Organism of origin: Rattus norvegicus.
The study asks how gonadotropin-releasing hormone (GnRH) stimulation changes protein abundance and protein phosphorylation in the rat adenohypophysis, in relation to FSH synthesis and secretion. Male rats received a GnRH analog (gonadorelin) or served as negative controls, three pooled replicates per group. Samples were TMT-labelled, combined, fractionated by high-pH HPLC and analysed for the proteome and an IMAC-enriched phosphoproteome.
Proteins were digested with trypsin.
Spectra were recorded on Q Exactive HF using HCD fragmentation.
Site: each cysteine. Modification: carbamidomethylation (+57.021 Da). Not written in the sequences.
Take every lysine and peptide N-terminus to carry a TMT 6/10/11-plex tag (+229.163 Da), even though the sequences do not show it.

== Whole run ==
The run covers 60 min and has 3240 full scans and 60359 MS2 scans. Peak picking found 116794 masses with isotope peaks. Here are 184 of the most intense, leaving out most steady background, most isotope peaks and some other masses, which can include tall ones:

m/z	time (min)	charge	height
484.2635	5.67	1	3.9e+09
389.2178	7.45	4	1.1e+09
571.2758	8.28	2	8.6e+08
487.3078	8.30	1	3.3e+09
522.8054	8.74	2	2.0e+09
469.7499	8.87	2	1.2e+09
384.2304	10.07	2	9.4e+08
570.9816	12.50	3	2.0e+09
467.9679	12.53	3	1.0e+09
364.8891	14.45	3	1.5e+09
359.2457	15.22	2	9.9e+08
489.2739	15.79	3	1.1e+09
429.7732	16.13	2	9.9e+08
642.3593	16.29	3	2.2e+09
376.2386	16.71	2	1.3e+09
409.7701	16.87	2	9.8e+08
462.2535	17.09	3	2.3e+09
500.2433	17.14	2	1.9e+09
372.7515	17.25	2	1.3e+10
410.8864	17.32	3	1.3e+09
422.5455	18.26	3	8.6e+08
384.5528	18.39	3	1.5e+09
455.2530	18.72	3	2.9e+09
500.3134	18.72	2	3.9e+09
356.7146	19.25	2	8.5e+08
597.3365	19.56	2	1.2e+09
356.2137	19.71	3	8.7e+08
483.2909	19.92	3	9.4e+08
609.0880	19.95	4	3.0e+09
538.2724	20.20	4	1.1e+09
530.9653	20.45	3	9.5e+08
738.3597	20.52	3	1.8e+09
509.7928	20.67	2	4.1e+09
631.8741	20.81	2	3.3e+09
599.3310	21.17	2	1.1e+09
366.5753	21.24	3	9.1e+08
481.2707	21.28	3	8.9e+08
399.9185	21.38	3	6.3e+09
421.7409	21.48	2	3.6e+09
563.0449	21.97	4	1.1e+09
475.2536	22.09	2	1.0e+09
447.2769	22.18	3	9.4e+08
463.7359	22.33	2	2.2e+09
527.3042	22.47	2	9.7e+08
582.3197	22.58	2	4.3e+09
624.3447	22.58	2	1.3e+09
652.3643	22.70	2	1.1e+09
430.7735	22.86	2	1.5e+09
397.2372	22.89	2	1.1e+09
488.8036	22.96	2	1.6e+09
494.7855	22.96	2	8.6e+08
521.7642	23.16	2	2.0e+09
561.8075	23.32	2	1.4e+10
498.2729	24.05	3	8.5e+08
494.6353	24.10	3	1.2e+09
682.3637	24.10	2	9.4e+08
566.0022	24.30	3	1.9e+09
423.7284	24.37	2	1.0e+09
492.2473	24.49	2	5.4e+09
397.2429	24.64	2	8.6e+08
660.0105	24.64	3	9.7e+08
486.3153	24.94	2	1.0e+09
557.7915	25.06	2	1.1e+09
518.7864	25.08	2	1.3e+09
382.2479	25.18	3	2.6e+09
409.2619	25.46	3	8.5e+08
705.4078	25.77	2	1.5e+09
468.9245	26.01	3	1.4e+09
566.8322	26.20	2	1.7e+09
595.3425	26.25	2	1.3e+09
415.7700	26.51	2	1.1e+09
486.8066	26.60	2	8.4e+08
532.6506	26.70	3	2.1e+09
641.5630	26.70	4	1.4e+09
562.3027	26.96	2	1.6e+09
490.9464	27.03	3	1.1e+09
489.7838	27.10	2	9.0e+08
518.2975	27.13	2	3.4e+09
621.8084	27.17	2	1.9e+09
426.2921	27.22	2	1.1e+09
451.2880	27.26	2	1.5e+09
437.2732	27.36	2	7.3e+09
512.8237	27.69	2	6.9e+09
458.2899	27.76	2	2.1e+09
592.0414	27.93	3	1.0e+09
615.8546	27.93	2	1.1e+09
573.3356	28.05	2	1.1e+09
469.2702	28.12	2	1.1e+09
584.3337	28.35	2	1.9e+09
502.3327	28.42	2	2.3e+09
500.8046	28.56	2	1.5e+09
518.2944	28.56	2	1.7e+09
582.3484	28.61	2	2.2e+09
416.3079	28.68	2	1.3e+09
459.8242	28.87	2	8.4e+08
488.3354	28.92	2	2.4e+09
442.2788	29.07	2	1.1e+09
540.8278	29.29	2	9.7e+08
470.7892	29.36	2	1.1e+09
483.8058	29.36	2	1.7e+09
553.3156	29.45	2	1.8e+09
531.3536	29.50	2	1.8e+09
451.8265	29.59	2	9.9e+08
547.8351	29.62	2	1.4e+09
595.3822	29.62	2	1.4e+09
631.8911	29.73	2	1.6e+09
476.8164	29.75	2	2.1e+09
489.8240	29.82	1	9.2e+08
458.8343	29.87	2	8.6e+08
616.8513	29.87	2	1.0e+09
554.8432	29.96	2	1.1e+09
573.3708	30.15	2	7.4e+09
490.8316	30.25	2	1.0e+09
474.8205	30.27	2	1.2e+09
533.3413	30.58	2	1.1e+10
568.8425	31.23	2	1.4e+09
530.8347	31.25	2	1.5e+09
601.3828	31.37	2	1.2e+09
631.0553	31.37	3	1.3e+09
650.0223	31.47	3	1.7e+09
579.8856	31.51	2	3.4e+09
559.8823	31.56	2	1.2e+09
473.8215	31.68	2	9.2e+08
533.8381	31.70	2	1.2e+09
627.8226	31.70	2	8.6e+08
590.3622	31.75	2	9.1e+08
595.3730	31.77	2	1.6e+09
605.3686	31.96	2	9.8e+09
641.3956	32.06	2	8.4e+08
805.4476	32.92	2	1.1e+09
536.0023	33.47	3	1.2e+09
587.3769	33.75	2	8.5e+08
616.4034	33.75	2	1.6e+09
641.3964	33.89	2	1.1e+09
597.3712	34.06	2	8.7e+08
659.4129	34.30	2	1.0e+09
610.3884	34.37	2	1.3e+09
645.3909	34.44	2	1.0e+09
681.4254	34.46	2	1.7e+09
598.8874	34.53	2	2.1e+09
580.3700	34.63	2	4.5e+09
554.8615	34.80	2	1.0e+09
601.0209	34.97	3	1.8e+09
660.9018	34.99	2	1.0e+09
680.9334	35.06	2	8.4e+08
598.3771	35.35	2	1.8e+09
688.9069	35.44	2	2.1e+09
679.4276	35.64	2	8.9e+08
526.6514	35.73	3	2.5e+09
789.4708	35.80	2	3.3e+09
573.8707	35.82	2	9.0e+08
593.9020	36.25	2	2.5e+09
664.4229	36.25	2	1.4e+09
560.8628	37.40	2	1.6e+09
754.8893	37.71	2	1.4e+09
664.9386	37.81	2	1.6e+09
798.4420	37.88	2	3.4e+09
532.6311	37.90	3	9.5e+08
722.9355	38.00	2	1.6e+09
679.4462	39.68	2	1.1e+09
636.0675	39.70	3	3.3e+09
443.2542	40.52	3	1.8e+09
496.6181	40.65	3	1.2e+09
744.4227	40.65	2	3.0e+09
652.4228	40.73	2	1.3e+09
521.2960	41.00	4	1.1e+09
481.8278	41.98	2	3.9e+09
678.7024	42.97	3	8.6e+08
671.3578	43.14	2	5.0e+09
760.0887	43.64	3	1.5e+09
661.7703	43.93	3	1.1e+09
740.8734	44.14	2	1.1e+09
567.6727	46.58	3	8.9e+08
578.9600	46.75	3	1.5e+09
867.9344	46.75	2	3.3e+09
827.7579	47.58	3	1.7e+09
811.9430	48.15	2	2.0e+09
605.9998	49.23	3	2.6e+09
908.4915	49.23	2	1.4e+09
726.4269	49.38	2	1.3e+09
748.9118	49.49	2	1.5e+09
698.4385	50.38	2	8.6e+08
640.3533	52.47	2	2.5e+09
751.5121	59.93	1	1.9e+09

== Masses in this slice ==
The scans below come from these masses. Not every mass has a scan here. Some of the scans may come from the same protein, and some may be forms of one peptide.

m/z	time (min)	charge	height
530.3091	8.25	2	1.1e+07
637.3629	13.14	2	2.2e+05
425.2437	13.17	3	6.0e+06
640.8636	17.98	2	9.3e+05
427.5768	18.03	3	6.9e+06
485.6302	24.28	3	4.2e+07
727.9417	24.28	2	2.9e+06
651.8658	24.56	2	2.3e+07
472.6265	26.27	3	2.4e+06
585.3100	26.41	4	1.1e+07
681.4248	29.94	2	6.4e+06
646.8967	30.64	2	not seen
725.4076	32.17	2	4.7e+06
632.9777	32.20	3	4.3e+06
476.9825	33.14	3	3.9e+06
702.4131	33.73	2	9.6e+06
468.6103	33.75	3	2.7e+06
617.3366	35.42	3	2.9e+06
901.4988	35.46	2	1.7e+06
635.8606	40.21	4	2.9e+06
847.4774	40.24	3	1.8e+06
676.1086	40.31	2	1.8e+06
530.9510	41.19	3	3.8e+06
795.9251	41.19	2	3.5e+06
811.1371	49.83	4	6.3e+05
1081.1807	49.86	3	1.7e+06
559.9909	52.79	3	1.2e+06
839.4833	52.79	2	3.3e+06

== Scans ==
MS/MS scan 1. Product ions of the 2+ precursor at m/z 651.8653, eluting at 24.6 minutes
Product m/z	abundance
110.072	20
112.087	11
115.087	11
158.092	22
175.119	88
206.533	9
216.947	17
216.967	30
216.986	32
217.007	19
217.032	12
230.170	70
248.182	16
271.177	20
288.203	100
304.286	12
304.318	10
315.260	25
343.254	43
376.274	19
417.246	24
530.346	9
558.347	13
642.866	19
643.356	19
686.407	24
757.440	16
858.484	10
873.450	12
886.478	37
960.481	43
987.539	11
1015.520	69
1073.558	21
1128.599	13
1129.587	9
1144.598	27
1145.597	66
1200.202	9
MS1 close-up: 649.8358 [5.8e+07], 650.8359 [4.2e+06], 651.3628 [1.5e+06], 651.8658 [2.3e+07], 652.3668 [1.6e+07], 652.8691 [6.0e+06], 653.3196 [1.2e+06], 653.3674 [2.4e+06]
Fragment ions:
175.119  y1
288.203  y2
417.246  y3
873.450  y7
960.481  y8
343.254  b1
558.347  b3
686.407  b4
757.440  b5
886.478  b6
1015.520  b7
1128.599  b8
158.092  y1-NH3
271.177  y2-NH3
315.260  a1
530.346  a3
858.484  a6
642.866  prec-H2O^2
643.356  prec-NH3^2
112.087  imm(R-NH3)
230.170  cleaved tag
Plausible peptides:
  LSQQAEELR | near certain, 99%

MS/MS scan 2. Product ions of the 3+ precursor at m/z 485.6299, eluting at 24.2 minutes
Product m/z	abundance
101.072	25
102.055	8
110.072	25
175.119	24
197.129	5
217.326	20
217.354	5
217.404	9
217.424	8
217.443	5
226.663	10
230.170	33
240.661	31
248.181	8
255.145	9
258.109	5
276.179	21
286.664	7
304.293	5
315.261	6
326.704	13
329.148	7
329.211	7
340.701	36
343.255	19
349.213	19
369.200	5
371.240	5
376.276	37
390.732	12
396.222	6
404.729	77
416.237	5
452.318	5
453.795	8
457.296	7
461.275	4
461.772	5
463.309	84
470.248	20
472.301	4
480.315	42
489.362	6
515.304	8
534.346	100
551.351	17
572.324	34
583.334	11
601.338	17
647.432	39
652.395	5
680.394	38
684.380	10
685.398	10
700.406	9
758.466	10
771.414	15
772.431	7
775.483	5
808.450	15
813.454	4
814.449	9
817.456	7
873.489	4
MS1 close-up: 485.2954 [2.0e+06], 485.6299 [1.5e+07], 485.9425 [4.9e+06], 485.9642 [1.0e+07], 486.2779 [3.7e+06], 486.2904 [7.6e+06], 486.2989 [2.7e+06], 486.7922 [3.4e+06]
Fragment ions:
376.276  y1
463.309  y2
534.346  y3
647.432  y4
775.483  y5
343.255  b1
480.315  b2
240.661  b2^2
551.351  b3
276.179  b3^2
680.394  b4
340.701  b4^2
808.450  b5
404.729  b5^2
461.275  b6^2
758.466  y5-NH3
315.261  a1
452.318  a2
652.395  a4
258.109  EQ internal
329.148  AEQ internal
101.072  imm(Q)
102.055  imm(E)
110.072  imm(H)
230.170  cleaved tag
Plausible peptides:
  LHAEQLASK | near certain, 99%

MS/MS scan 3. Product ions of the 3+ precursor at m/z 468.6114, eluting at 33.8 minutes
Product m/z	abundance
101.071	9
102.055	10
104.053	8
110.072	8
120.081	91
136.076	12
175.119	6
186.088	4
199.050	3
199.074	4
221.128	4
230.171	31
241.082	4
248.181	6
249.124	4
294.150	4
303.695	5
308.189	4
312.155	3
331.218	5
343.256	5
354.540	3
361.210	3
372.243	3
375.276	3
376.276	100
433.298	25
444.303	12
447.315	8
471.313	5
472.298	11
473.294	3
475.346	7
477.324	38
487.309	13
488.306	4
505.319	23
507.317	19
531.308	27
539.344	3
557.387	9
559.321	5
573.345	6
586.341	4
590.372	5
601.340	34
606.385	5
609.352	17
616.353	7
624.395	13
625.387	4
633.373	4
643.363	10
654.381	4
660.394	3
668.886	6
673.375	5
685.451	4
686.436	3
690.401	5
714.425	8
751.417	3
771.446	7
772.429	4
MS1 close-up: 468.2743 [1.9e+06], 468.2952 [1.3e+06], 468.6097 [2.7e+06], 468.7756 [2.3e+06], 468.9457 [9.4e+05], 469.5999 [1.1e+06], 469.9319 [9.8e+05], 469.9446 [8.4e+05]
Fragment ions:
376.276  y1
505.319  y2
633.373  y3
690.401  y4
343.256  b1
472.298  b2
601.340  b3
714.425  b4
771.446  b5
487.309  y2-H2O
616.353  y3-NH3
308.189  y3-H2O^2
673.375  y4-NH3
444.303  a2
573.345  a3
101.071  imm(Q)
102.055  imm(E)
230.171  cleaved tag
Plausible peptides:
  LEELGQEK | near certain, 99%

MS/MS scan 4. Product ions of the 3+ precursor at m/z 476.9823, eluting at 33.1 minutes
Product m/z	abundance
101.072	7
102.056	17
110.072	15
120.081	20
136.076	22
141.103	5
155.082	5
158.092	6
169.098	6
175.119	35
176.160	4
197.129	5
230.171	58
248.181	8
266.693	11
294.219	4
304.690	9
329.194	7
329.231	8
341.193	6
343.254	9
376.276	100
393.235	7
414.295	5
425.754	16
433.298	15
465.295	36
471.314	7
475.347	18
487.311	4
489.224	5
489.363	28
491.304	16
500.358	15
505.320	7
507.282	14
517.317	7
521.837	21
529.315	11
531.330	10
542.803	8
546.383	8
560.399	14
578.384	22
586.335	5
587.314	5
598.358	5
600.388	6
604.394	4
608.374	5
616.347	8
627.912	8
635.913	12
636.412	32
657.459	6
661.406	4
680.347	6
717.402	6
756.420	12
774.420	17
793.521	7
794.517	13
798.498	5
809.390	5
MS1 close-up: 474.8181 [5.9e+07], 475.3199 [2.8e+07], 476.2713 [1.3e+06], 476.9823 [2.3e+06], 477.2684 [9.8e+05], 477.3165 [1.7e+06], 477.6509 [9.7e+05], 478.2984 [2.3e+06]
Fragment ions:
175.119  y1
500.358  y4
294.219  b1^2
465.295  b4^2
521.837  b5^2
578.384  b6^2
627.912  b7^2
158.092  y1-NH3
598.358  y5-NH3
471.314  prec-NH3^3
101.072  imm(Q)
230.171  cleaved tag
Plausible peptides:
  KVQDLLVR | near certain, 98%

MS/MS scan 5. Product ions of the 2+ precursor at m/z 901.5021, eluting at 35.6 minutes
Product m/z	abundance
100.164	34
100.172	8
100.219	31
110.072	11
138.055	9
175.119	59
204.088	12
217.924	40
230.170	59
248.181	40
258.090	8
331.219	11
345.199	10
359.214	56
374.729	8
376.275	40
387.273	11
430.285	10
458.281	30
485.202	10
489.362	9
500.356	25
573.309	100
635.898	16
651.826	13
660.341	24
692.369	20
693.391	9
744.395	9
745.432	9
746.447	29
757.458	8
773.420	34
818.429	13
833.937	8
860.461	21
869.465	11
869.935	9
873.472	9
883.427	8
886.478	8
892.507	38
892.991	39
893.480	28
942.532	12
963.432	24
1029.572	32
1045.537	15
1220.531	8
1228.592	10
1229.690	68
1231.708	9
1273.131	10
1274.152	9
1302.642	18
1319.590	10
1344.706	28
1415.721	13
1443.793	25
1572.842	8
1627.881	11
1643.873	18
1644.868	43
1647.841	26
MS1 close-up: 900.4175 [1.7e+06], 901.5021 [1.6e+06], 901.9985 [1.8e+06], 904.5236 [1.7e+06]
Fragment ions:
175.119  y1
387.273  y3
500.356  y4
757.458  y6
942.532  y8
1029.572  y9
1229.690  y11
1344.706  y12
1443.793  y13
359.214  b1
458.281  b2
573.309  b3
660.341  b4
773.420  b5
860.461  b6
1045.537  b8
1302.642  b10
1415.721  b11
1627.881  b13
331.219  a1
430.285  a2
745.432  a5
892.991  prec-NH3^2
230.170  cleaved tag
Plausible peptides:
  EVDSISGQQEIIVR | near certain, 99%

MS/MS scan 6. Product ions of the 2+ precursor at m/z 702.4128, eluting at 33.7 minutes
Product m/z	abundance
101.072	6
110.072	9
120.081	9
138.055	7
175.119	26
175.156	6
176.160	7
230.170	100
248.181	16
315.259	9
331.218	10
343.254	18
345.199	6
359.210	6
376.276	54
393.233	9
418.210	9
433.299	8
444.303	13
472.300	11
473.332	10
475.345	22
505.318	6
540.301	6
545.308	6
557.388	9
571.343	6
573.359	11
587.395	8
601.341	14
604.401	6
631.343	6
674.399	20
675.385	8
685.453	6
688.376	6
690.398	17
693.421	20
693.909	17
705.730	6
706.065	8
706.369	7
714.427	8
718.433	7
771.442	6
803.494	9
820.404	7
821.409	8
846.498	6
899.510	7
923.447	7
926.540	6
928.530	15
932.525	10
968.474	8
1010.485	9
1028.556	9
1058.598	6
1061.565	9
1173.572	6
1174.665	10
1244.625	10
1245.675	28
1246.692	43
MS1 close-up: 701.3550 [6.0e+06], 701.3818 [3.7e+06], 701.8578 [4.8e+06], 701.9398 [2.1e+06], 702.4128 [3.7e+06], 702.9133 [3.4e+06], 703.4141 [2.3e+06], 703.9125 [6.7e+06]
The same neutral mass as scan 3, in a different charge state and at about the same time. Shared peaks include scan 3's b1, b2, b3, b4, b5, y1, y2 and y4.
Fragment ions:
376.276  y1
505.318  y2
690.398  y4
803.494  y5
932.525  y6
1061.565  y7
343.254  b1
472.300  b2
601.341  b3
714.427  b4
771.442  b5
899.510  b6
1028.556  b7
393.233  y5-H2O^2
315.259  a1
444.303  a2
693.909  prec-NH3^2
101.072  imm(Q)
230.170  cleaved tag
Plausible peptides:
  LEELGQEK | near certain, 99%

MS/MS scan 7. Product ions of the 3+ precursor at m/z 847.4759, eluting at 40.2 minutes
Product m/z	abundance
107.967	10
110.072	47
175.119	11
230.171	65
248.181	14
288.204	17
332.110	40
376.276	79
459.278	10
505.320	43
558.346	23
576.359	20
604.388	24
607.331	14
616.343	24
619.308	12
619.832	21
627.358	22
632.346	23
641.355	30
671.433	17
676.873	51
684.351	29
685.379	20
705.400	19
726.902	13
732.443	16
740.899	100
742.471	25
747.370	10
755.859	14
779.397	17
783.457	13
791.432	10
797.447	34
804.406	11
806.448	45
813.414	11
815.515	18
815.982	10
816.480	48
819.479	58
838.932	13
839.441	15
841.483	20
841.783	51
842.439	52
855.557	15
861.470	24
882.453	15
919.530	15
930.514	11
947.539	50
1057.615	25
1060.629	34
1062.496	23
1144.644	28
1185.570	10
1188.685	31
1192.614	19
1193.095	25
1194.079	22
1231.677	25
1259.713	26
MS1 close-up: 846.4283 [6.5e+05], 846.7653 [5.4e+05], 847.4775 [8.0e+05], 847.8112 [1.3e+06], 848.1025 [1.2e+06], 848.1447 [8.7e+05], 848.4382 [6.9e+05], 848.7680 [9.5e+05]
Fragment ions:
376.276  y1
505.320  y2
604.388  y3
732.443  y4
819.479  y5
947.539  y6
1060.629  y7
1188.685  y8
1259.713  y9
459.278  b3
558.346  b4
671.433  b5
742.471  b6
855.557  b7
1057.615  b9
1144.644  b10
641.355  b11^2
676.873  b12^2
740.899  b13^2
797.447  b14^2
861.470  b15^2
930.514  y6-NH3
632.346  b11-H2O^2
841.483  prec-H2O^3
110.072  imm(H)
230.171  cleaved tag
Plausible peptides:
  SAAVLALSDSHAQLQSQVEK | near certain, 99%

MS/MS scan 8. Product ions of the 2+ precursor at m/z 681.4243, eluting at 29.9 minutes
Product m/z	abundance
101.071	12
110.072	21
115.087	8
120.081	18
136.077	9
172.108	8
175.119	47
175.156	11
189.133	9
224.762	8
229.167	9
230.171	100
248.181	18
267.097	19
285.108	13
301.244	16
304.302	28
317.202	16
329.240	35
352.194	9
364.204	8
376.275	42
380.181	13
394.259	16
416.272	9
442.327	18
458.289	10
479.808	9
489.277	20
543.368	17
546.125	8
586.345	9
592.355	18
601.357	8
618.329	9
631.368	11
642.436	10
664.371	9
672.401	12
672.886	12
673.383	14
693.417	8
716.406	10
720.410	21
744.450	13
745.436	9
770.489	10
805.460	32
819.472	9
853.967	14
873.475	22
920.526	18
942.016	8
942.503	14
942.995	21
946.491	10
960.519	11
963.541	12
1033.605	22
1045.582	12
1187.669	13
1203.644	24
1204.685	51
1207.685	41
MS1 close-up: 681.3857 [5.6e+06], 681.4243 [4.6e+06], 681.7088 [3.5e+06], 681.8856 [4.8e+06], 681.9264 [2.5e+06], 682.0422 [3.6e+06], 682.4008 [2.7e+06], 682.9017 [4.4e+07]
Fragment ions:
376.275  y1
592.355  y3
720.410  y4
819.472  y5
920.526  y6
1033.605  y7
329.240  b1
442.327  b2
543.368  b3
642.436  b4
770.489  b5
352.194  y4-NH3^2
301.244  a1
101.071  imm(Q)
230.171  cleaved tag
Plausible peptides:
  VLTVQSEK | very likely, 90%
Probably co-isolated: SVSQLESLNR (2+), giving y1 175.119, b2 416.272, y4 489.277, b5 744.450, y8 946.491, b7 960.519

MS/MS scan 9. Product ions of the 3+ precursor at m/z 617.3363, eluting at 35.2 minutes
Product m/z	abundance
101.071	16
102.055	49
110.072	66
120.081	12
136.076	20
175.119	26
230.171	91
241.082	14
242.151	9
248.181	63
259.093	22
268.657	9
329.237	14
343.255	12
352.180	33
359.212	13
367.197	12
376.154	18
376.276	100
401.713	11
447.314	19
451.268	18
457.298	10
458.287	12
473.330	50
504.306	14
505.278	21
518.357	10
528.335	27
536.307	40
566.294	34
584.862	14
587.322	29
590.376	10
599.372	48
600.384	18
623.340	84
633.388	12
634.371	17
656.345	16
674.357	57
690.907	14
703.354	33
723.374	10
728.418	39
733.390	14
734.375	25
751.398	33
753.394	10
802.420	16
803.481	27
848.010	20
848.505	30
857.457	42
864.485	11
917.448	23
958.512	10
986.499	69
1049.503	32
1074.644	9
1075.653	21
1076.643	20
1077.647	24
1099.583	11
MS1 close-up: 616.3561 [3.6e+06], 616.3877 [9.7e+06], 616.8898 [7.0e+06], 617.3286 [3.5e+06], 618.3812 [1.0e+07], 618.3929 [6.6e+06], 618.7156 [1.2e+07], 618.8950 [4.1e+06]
Fragment ions:
376.276  y1
536.307  y2
268.657  y2^2
623.340  y3
751.398  y4
864.485  y5
329.237  b1
457.298  b2
528.335  b3
599.372  b4
728.418  b5
857.457  b6
986.499  b7
1099.583  b8
733.390  y4-H2O
734.375  y4-NH3
367.197  y4-H2O^2
958.512  a7
101.071  imm(Q)
102.055  imm(E)
230.171  cleaved tag
Plausible peptides:
  VQAAEEELQSCK | very likely, 90%

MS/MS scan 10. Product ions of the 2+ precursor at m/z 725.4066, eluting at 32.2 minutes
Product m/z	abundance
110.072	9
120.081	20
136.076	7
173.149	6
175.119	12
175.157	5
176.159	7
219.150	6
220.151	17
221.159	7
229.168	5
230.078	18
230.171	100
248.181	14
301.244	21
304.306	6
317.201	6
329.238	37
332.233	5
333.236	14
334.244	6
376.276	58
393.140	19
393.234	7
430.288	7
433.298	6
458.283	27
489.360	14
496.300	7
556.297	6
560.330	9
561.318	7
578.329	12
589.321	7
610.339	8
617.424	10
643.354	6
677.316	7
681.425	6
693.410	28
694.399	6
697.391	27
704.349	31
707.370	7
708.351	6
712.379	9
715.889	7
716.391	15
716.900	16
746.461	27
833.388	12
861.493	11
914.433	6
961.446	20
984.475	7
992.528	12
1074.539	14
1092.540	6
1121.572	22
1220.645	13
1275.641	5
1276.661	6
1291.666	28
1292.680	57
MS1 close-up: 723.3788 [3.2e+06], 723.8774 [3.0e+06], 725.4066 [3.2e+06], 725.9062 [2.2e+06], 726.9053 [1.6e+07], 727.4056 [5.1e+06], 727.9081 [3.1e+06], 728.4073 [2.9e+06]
Fragment ions:
376.276  y1
489.360  y2
617.424  y3
746.461  y4
861.493  y5
992.528  y6
1121.572  y7
329.238  b1
458.283  b2
589.321  b3
704.349  b4
833.388  b5
961.446  b6
1074.539  b7
301.244  a1
430.288  a2
230.171  cleaved tag
Plausible peptides:
  VEMDEQIK | near certain, 99%

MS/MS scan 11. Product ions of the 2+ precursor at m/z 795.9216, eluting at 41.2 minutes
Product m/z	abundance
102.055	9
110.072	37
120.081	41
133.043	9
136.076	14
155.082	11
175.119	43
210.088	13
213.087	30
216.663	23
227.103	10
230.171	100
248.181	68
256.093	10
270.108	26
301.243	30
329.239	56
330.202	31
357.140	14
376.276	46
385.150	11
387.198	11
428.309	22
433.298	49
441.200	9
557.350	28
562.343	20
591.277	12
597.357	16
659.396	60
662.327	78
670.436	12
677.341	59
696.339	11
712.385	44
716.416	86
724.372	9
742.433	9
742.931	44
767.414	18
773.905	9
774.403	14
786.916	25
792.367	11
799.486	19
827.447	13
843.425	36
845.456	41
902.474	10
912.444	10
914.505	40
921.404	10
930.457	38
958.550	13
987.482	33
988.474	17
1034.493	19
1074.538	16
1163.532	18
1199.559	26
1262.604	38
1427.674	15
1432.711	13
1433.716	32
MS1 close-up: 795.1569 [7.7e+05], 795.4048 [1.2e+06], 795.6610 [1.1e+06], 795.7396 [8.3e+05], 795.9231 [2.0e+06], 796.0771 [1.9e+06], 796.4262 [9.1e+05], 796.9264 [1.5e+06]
Fragment ions:
175.119  y1
677.341  y5
792.367  y6
921.404  y7
1034.493  y8
1163.532  y9
1262.604  y10
329.239  b1
428.309  b2
557.350  b3
670.436  b4
799.486  b5
914.505  b6
1074.538  b7
387.198  y3-NH3
301.243  a1
786.916  prec-H2O^2
102.055  imm(E)
133.043  imm(C(cam))
230.171  cleaved tag
Plausible peptides:
  VVELEDCITQR | near certain, 99%

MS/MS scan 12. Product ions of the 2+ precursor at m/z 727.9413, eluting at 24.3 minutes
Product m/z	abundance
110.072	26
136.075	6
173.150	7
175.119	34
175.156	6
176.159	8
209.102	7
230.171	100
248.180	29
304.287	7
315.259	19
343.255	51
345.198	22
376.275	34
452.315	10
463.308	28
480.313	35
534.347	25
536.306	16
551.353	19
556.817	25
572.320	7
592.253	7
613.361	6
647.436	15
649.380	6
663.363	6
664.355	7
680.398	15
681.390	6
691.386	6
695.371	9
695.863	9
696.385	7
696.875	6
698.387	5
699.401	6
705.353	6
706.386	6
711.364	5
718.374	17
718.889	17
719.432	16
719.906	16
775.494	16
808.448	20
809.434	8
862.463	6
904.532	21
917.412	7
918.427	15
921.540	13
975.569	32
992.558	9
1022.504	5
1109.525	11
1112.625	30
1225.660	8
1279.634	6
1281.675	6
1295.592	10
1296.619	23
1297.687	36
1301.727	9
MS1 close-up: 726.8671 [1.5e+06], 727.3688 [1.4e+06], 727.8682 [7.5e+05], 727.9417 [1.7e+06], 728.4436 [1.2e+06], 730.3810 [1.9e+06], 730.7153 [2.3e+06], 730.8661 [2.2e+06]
Same neutral mass as scan 2, at another charge and at about the same time. Shared peaks include that scan's b3, b4, b5, y1, y2, y3, y4 and y5.
Fragment ions:
376.275  y1
463.308  y2
534.347  y3
647.436  y4
775.494  y5
904.532  y6
975.569  y7
1112.625  y8
556.817  y8^2
343.255  b1
480.313  b2
551.353  b3
680.398  b4
808.448  b5
921.540  b6
992.558  b7
315.259  a1
452.315  a2
719.432  prec-NH3^2
209.102  HA internal
110.072  imm(H)
230.171  cleaved tag
Plausible peptides:
  LHAEQLASK | near certain, 99%

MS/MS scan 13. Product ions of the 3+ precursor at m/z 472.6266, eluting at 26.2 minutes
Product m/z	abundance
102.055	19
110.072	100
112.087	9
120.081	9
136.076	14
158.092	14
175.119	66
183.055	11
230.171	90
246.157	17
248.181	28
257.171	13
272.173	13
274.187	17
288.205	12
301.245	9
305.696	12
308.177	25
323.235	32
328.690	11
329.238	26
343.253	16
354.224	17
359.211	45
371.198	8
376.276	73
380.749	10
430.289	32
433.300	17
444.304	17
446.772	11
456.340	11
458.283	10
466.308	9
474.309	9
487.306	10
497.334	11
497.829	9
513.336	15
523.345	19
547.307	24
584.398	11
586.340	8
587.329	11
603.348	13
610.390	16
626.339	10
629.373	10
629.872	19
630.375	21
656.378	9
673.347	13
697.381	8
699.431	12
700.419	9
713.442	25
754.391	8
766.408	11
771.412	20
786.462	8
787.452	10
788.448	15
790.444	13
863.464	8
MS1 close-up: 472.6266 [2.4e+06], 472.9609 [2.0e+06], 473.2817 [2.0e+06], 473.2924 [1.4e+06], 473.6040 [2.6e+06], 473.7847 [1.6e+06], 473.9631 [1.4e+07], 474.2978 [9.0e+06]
Fragment ions:
175.119  y1
323.235  y3^2
380.749  y4^2
329.238  b1
430.289  b2
656.378  b4
771.412  b5
158.092  y1-NH3
301.245  a1
102.055  imm(E)
112.087  imm(R-NH3)
230.171  cleaved tag
Plausible peptides:
  VTPEDLKR | near certain, 98%

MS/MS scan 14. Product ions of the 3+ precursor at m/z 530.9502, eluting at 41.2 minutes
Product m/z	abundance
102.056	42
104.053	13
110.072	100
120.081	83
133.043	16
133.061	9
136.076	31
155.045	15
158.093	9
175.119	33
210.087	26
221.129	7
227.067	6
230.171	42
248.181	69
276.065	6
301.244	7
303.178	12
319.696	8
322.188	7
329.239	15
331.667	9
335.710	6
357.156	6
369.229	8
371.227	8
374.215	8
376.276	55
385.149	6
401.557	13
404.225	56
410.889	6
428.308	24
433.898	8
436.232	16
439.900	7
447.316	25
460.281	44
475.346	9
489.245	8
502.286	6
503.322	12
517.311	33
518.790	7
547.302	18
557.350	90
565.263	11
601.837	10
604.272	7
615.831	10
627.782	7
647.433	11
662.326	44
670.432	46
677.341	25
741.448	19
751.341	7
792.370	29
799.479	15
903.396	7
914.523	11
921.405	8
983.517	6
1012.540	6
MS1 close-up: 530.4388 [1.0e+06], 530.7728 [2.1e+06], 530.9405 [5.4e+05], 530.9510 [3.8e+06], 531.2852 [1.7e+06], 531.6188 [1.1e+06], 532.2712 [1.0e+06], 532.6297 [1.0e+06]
The same neutral mass as scan 11, at another charge and at about the same time. Recurring here: scan 11's b2, b3, b4, b5, y1, y5, y6 and y7.
Fragment ions:
175.119  y1
303.178  y2
404.225  y3
517.311  y4
677.341  y5
792.370  y6
921.405  y7
329.239  b1
428.308  b2
557.350  b3
670.432  b4
799.479  b5
158.093  y1-NH3
903.396  y7-H2O
301.244  a1
102.056  imm(E)
133.043  imm(C(cam))
230.171  cleaved tag
Plausible peptides:
  VVELEDCITQR | near certain, 99%

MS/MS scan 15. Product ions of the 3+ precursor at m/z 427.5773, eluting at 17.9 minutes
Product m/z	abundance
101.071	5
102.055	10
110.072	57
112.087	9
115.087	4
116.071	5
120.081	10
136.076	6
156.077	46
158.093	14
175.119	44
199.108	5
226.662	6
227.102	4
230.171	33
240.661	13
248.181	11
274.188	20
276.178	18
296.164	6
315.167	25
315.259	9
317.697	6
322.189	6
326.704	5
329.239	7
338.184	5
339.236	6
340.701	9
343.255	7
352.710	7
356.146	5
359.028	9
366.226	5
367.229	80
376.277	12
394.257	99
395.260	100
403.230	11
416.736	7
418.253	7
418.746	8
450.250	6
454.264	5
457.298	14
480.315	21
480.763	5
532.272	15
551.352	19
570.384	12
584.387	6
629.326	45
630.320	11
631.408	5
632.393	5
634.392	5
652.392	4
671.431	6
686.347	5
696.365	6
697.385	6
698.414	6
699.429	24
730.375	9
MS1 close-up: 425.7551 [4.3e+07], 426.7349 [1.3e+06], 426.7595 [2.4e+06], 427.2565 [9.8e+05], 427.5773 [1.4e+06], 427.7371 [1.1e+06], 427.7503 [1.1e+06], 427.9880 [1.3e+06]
Fragment ions:
175.119  y1
274.188  y2
403.230  y3
532.272  y4
629.326  y5
315.167  y5^2
730.375  y6
367.229  b1
480.315  b2
240.661  b2^2
551.352  b3
276.178  b3^2
652.392  b4
326.704  b4^2
158.093  y1-NH3
634.392  b4-H2O
317.697  b4-H2O^2
366.226  b5-H2O^2
339.236  a1
199.108  TP internal
227.102  PE internal
356.146  PEE internal
102.055  imm(E)
110.072  imm(H)
112.087  imm(R-NH3)
230.171  cleaved tag
Plausible peptides:
  HIATPEEVR | near certain, 99%

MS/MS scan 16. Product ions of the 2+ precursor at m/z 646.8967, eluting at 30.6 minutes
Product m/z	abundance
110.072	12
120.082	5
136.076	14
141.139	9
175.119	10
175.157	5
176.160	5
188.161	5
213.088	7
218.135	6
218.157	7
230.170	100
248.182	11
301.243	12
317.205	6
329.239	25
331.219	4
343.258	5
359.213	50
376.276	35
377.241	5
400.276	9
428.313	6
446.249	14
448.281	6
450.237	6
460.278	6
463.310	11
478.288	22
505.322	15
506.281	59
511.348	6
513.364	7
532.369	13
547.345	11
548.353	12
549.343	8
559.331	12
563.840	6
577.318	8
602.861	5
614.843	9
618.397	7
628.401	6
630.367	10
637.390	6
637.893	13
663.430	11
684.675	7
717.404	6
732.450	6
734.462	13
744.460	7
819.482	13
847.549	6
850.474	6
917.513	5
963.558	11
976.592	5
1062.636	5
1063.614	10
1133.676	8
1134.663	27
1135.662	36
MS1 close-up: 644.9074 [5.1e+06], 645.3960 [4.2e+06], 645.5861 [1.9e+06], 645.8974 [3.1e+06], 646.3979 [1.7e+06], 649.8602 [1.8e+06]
Fragment ions:
376.276  y1
463.310  y2
663.430  y4
734.462  y5
847.549  y6
976.592  y7
317.205  b1
446.249  b2
559.331  b3
630.367  b4
717.404  b5
917.513  b7
637.893  prec-H2O^2
230.170  cleaved tag
Plausible peptides:
  SEIASLSK | near certain, 99%

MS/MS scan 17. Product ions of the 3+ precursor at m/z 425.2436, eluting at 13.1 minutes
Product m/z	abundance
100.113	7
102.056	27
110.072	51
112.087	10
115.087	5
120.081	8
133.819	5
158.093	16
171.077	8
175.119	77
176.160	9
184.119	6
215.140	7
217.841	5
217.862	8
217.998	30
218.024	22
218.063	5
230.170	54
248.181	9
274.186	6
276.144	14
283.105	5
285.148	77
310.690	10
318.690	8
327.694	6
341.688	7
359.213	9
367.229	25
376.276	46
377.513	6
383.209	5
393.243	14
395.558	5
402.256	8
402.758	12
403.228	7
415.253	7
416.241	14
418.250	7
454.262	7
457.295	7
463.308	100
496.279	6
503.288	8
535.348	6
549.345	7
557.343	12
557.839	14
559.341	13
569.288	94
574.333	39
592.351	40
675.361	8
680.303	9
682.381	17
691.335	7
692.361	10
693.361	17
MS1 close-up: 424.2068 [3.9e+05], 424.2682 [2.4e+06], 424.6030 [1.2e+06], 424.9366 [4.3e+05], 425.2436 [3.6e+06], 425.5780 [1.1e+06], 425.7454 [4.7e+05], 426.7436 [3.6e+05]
Fragment ions:
376.276  y1
463.308  y2
592.351  y3
367.229  b1
184.119  b1^2
454.262  b2
569.288  b3
285.148  b3^2
341.688  b4^2
276.144  b3-H2O^2
102.056  imm(E)
110.072  imm(H)
230.170  cleaved tag
Plausible peptides:
  HSDLESK | near certain, 99%

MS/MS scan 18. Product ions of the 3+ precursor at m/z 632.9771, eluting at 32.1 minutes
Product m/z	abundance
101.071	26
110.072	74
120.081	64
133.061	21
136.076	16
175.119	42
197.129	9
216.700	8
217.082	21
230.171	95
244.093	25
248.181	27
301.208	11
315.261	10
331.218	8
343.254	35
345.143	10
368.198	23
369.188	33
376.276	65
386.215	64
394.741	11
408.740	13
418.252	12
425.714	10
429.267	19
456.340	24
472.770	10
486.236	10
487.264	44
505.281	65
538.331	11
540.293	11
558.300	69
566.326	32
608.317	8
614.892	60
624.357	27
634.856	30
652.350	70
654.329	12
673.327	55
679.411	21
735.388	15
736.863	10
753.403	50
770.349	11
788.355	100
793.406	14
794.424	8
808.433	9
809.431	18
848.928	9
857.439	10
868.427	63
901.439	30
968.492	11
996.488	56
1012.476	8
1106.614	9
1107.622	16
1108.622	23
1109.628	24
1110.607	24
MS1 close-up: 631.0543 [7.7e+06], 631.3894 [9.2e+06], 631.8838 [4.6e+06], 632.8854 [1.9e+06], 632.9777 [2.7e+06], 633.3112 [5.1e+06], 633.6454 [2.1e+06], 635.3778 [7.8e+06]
Fragment ions:
175.119  y1
386.215  y3
487.264  y4
558.300  y5
673.327  y6
788.355  y7
901.439  y8
331.218  b1
418.252  b2
505.281  b3
652.350  b4
753.403  b5
868.427  b6
996.488  b7
369.188  y3-NH3
540.293  y5-H2O
770.349  y7-H2O
1012.476  y9-NH3
735.388  b5-H2O
624.357  a4
968.492  a7
217.082  TD internal
244.093  DQ internal
345.143  TDQ internal
101.071  imm(Q)
120.081  imm(F)
230.171  cleaved tag
Plausible peptides:
  TSSFTDQLDDATPNR | near certain, 99%

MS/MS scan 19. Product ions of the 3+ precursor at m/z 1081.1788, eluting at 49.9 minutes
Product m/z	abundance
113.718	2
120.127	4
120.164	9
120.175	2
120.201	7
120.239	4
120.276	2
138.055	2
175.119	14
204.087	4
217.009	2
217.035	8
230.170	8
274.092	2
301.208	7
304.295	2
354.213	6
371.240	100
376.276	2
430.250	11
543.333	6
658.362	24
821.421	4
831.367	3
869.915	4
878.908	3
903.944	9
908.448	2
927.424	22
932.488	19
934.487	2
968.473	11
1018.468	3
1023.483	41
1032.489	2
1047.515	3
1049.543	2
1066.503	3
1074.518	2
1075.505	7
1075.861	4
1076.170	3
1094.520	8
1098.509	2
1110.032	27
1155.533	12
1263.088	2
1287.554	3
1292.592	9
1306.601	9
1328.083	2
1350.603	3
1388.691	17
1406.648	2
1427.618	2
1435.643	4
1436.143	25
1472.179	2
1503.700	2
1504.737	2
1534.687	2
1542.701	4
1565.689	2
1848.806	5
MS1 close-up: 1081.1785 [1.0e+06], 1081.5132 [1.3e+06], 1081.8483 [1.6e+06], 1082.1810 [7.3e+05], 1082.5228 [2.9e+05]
Fragment ions:
175.119  y1
371.240  y3
932.488  y8
1047.515  y9
1388.691  y12
1503.700  y13
903.944  y15^2
968.473  y16^2
1074.518  y18^2
1110.032  y19^2
1292.592  y22^2
1406.648  y24^2
301.208  b1
430.250  b2
543.333  b3
658.362  b4
821.421  b5
908.448  b6
1023.483  b7
1094.520  b8
1306.601  b10
1435.643  b11
869.915  b13^2
927.424  b14^2
1032.489  b16^2
1155.533  b18^2
1436.143  b23^2
354.213  y3-NH3
1427.618  b23-NH3^2
1075.505  prec-NH3^3
230.170  cleaved tag
Plausible peptides:
  AEIDYSDAPDEFRDPLMDTLMTDPVR | near certain, 99%

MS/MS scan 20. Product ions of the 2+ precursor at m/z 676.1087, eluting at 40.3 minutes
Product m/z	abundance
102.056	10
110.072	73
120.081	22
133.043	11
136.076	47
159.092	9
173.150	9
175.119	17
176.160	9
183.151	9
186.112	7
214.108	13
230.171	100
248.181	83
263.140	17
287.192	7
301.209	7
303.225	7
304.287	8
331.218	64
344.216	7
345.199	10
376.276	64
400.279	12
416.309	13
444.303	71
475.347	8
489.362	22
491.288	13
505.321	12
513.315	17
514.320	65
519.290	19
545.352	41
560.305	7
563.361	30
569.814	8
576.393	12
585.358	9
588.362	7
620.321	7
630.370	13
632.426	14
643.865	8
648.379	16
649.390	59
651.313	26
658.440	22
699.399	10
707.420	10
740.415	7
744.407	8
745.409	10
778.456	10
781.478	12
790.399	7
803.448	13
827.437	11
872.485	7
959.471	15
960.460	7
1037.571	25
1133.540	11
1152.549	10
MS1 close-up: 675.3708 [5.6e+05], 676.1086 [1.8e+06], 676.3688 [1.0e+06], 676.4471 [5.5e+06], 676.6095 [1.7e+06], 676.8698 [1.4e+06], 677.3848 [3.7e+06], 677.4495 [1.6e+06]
Fragment ions: -
Plausible peptides: no reliable match

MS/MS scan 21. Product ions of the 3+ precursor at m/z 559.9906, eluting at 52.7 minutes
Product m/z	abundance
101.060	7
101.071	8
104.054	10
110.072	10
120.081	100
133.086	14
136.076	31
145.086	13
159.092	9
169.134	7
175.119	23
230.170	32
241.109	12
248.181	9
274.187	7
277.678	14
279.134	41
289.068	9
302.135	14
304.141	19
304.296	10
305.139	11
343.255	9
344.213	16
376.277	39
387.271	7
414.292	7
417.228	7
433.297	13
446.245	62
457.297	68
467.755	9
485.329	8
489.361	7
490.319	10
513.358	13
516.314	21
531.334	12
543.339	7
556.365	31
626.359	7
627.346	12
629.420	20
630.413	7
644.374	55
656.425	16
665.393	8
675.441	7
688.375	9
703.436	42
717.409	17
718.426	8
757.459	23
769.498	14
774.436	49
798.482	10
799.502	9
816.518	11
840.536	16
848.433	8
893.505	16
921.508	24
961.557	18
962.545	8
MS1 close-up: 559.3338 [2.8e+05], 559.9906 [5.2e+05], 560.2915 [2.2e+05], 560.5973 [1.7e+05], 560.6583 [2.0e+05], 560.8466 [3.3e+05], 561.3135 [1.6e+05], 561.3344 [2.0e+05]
Fragment ions:
175.119  y1
274.187  y2
387.271  y3
516.314  y4
644.374  y5
757.459  y6
961.557  y8
344.213  b1
457.297  b2
717.409  b4
774.436  b5
921.508  b6
626.359  y5-H2O
627.346  y5-NH3
893.505  a6
101.071  imm(Q)
120.081  imm(F)
136.076  imm(Y)
230.170  cleaved tag
Plausible peptides:
  NLPYGFIQELVR | near certain, 99%

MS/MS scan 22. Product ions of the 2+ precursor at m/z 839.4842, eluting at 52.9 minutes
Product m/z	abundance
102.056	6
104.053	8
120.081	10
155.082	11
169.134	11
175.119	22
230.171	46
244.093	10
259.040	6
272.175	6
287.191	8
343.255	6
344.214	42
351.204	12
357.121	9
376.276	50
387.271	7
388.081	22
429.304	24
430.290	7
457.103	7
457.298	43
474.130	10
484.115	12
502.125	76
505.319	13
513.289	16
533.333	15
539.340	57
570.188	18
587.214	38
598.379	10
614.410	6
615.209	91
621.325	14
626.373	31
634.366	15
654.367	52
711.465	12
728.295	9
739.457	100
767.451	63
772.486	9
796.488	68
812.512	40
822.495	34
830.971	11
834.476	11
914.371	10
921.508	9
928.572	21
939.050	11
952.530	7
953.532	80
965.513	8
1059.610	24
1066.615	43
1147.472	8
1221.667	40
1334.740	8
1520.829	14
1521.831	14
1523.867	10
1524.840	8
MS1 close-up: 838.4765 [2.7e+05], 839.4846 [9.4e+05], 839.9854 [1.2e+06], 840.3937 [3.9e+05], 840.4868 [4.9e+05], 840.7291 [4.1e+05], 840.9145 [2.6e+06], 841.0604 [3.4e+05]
The same neutral mass as scan 21, at another charge and at about the same time. Recurring here: that scan's b1, b2, b6, y1 and y3.
Fragment ions:
175.119  y1
387.271  y3
1221.667  y10
1334.740  y11
344.214  b1
457.298  b2
921.508  b6
429.304  a2
830.971  prec-NH3^2
102.056  imm(E)
120.081  imm(F)
230.171  cleaved tag
Plausible peptides:
  NLPYGFIQELVR | very likely, 90%

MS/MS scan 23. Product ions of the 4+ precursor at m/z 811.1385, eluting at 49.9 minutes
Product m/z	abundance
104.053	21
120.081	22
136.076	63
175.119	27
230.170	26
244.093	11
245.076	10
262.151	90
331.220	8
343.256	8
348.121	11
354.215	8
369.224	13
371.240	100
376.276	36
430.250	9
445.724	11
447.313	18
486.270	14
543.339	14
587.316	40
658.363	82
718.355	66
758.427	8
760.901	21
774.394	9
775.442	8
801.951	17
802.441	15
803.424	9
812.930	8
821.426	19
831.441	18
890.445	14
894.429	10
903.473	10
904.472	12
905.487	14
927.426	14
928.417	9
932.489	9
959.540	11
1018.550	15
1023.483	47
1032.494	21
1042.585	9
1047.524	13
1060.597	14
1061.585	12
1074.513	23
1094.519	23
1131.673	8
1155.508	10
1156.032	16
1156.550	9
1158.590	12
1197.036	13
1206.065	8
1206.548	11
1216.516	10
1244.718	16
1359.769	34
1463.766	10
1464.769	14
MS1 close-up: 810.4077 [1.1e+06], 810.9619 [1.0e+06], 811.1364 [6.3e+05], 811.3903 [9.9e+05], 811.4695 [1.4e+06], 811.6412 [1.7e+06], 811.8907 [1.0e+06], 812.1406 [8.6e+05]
The same neutral mass as scan 19, at another charge and at about the same time. Shared peaks include scan 19's b8, b14^2, b16^2, y1, y3, y8, y9 and y18^2.
Fragment ions:
175.119  y1
371.240  y3
486.270  y4
587.316  y5
718.355  y6
831.441  y7
932.489  y8
1047.524  y9
1074.513  y18^2
430.250  b2
543.339  b3
658.363  b4
821.426  b5
1023.483  b7
1094.519  b8
927.426  b14^2
1032.494  b16^2
1206.065  b19^2
354.215  y3-NH3
803.424  b5-H2O
890.445  b6-H2O
1197.036  b19-H2O^2
245.076  DE internal
348.121  MDT internal
104.053  imm(M)
120.081  imm(F)
136.076  imm(Y)
230.170  cleaved tag
Plausible peptides:
  AEIDYSDAPDEFRDPLMDTLMTDPVR | near certain, 99%

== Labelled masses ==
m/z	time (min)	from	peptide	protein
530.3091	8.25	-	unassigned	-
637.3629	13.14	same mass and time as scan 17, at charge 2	HSDLESK	Golga4
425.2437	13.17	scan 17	HSDLESK	Golga4
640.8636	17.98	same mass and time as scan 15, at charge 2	HIATPEEVR	Baz2a
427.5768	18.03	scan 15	HIATPEEVR	Baz2a
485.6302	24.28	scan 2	LHAEQLASK	Golga4
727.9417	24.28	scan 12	LHAEQLASK	Golga4
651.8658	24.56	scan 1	LSQQAEELR	Golga4
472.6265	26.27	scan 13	VTPEDLKR	Il1rap
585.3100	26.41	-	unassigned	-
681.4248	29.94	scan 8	VLTVQSEK	Golga4
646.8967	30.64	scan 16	SEIASLSK	Golga4
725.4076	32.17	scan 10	VEMDEQIK	Golga4
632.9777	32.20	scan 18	TSSFTDQLDDATPNR	Golga4
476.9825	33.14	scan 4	KVQDLLVR	Baz2a
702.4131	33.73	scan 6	LEELGQEK	Golga4
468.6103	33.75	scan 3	LEELGQEK	Golga4
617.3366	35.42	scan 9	VQAAEEELQSCK	Golga4
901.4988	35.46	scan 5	EVDSISGQQEIIVR	Golga4
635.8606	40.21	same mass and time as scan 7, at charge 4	SAAVLALSDSHAQLQSQVEK	Golga4
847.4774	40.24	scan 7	SAAVLALSDSHAQLQSQVEK	Golga4
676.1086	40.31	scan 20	unassigned	-
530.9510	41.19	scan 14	VVELEDCITQR	Golga4
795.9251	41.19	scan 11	VVELEDCITQR	Golga4
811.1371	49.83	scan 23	AEIDYSDAPDEFRDPLMDTLMTDPVR	Ube4b
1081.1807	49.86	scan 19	AEIDYSDAPDEFRDPLMDTLMTDPVR	Ube4b
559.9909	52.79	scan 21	NLPYGFIQELVR	Ube4b
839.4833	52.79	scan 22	NLPYGFIQELVR	Ube4b

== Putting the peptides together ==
- Scans 1, 2, 3, 5, 6, 7, 8, 9, 10, 11, 12, 14, 16, 17 and 18: 12 peptides of Golgin subfamily A member 4 (Golga4, Q5U4E6). These scans cover residues 39-53, 482-489, 530-538, 781-794, 1092-1100, 1121-1128, 1160-1179, 1219-1230, 1408-1415, 1561-1571, 1603-1610 and 1957-1963 of its 2259 residues.
- Scans 4 and 15: 2 peptides of Bromodomain adjacent to zinc finger domain, 2A (Baz2a, A0ABK0LBX1). These scans cover residues 556-564 and 902-909 of its 1920 residues.
- Scans 19, 21, 22 and 23: 2 peptides of Ubiquitin conjugation factor E4 (Ube4b, A0A8I6GAW9). These scans cover residues 582-593 and 1307-1332 of its 1388 residues.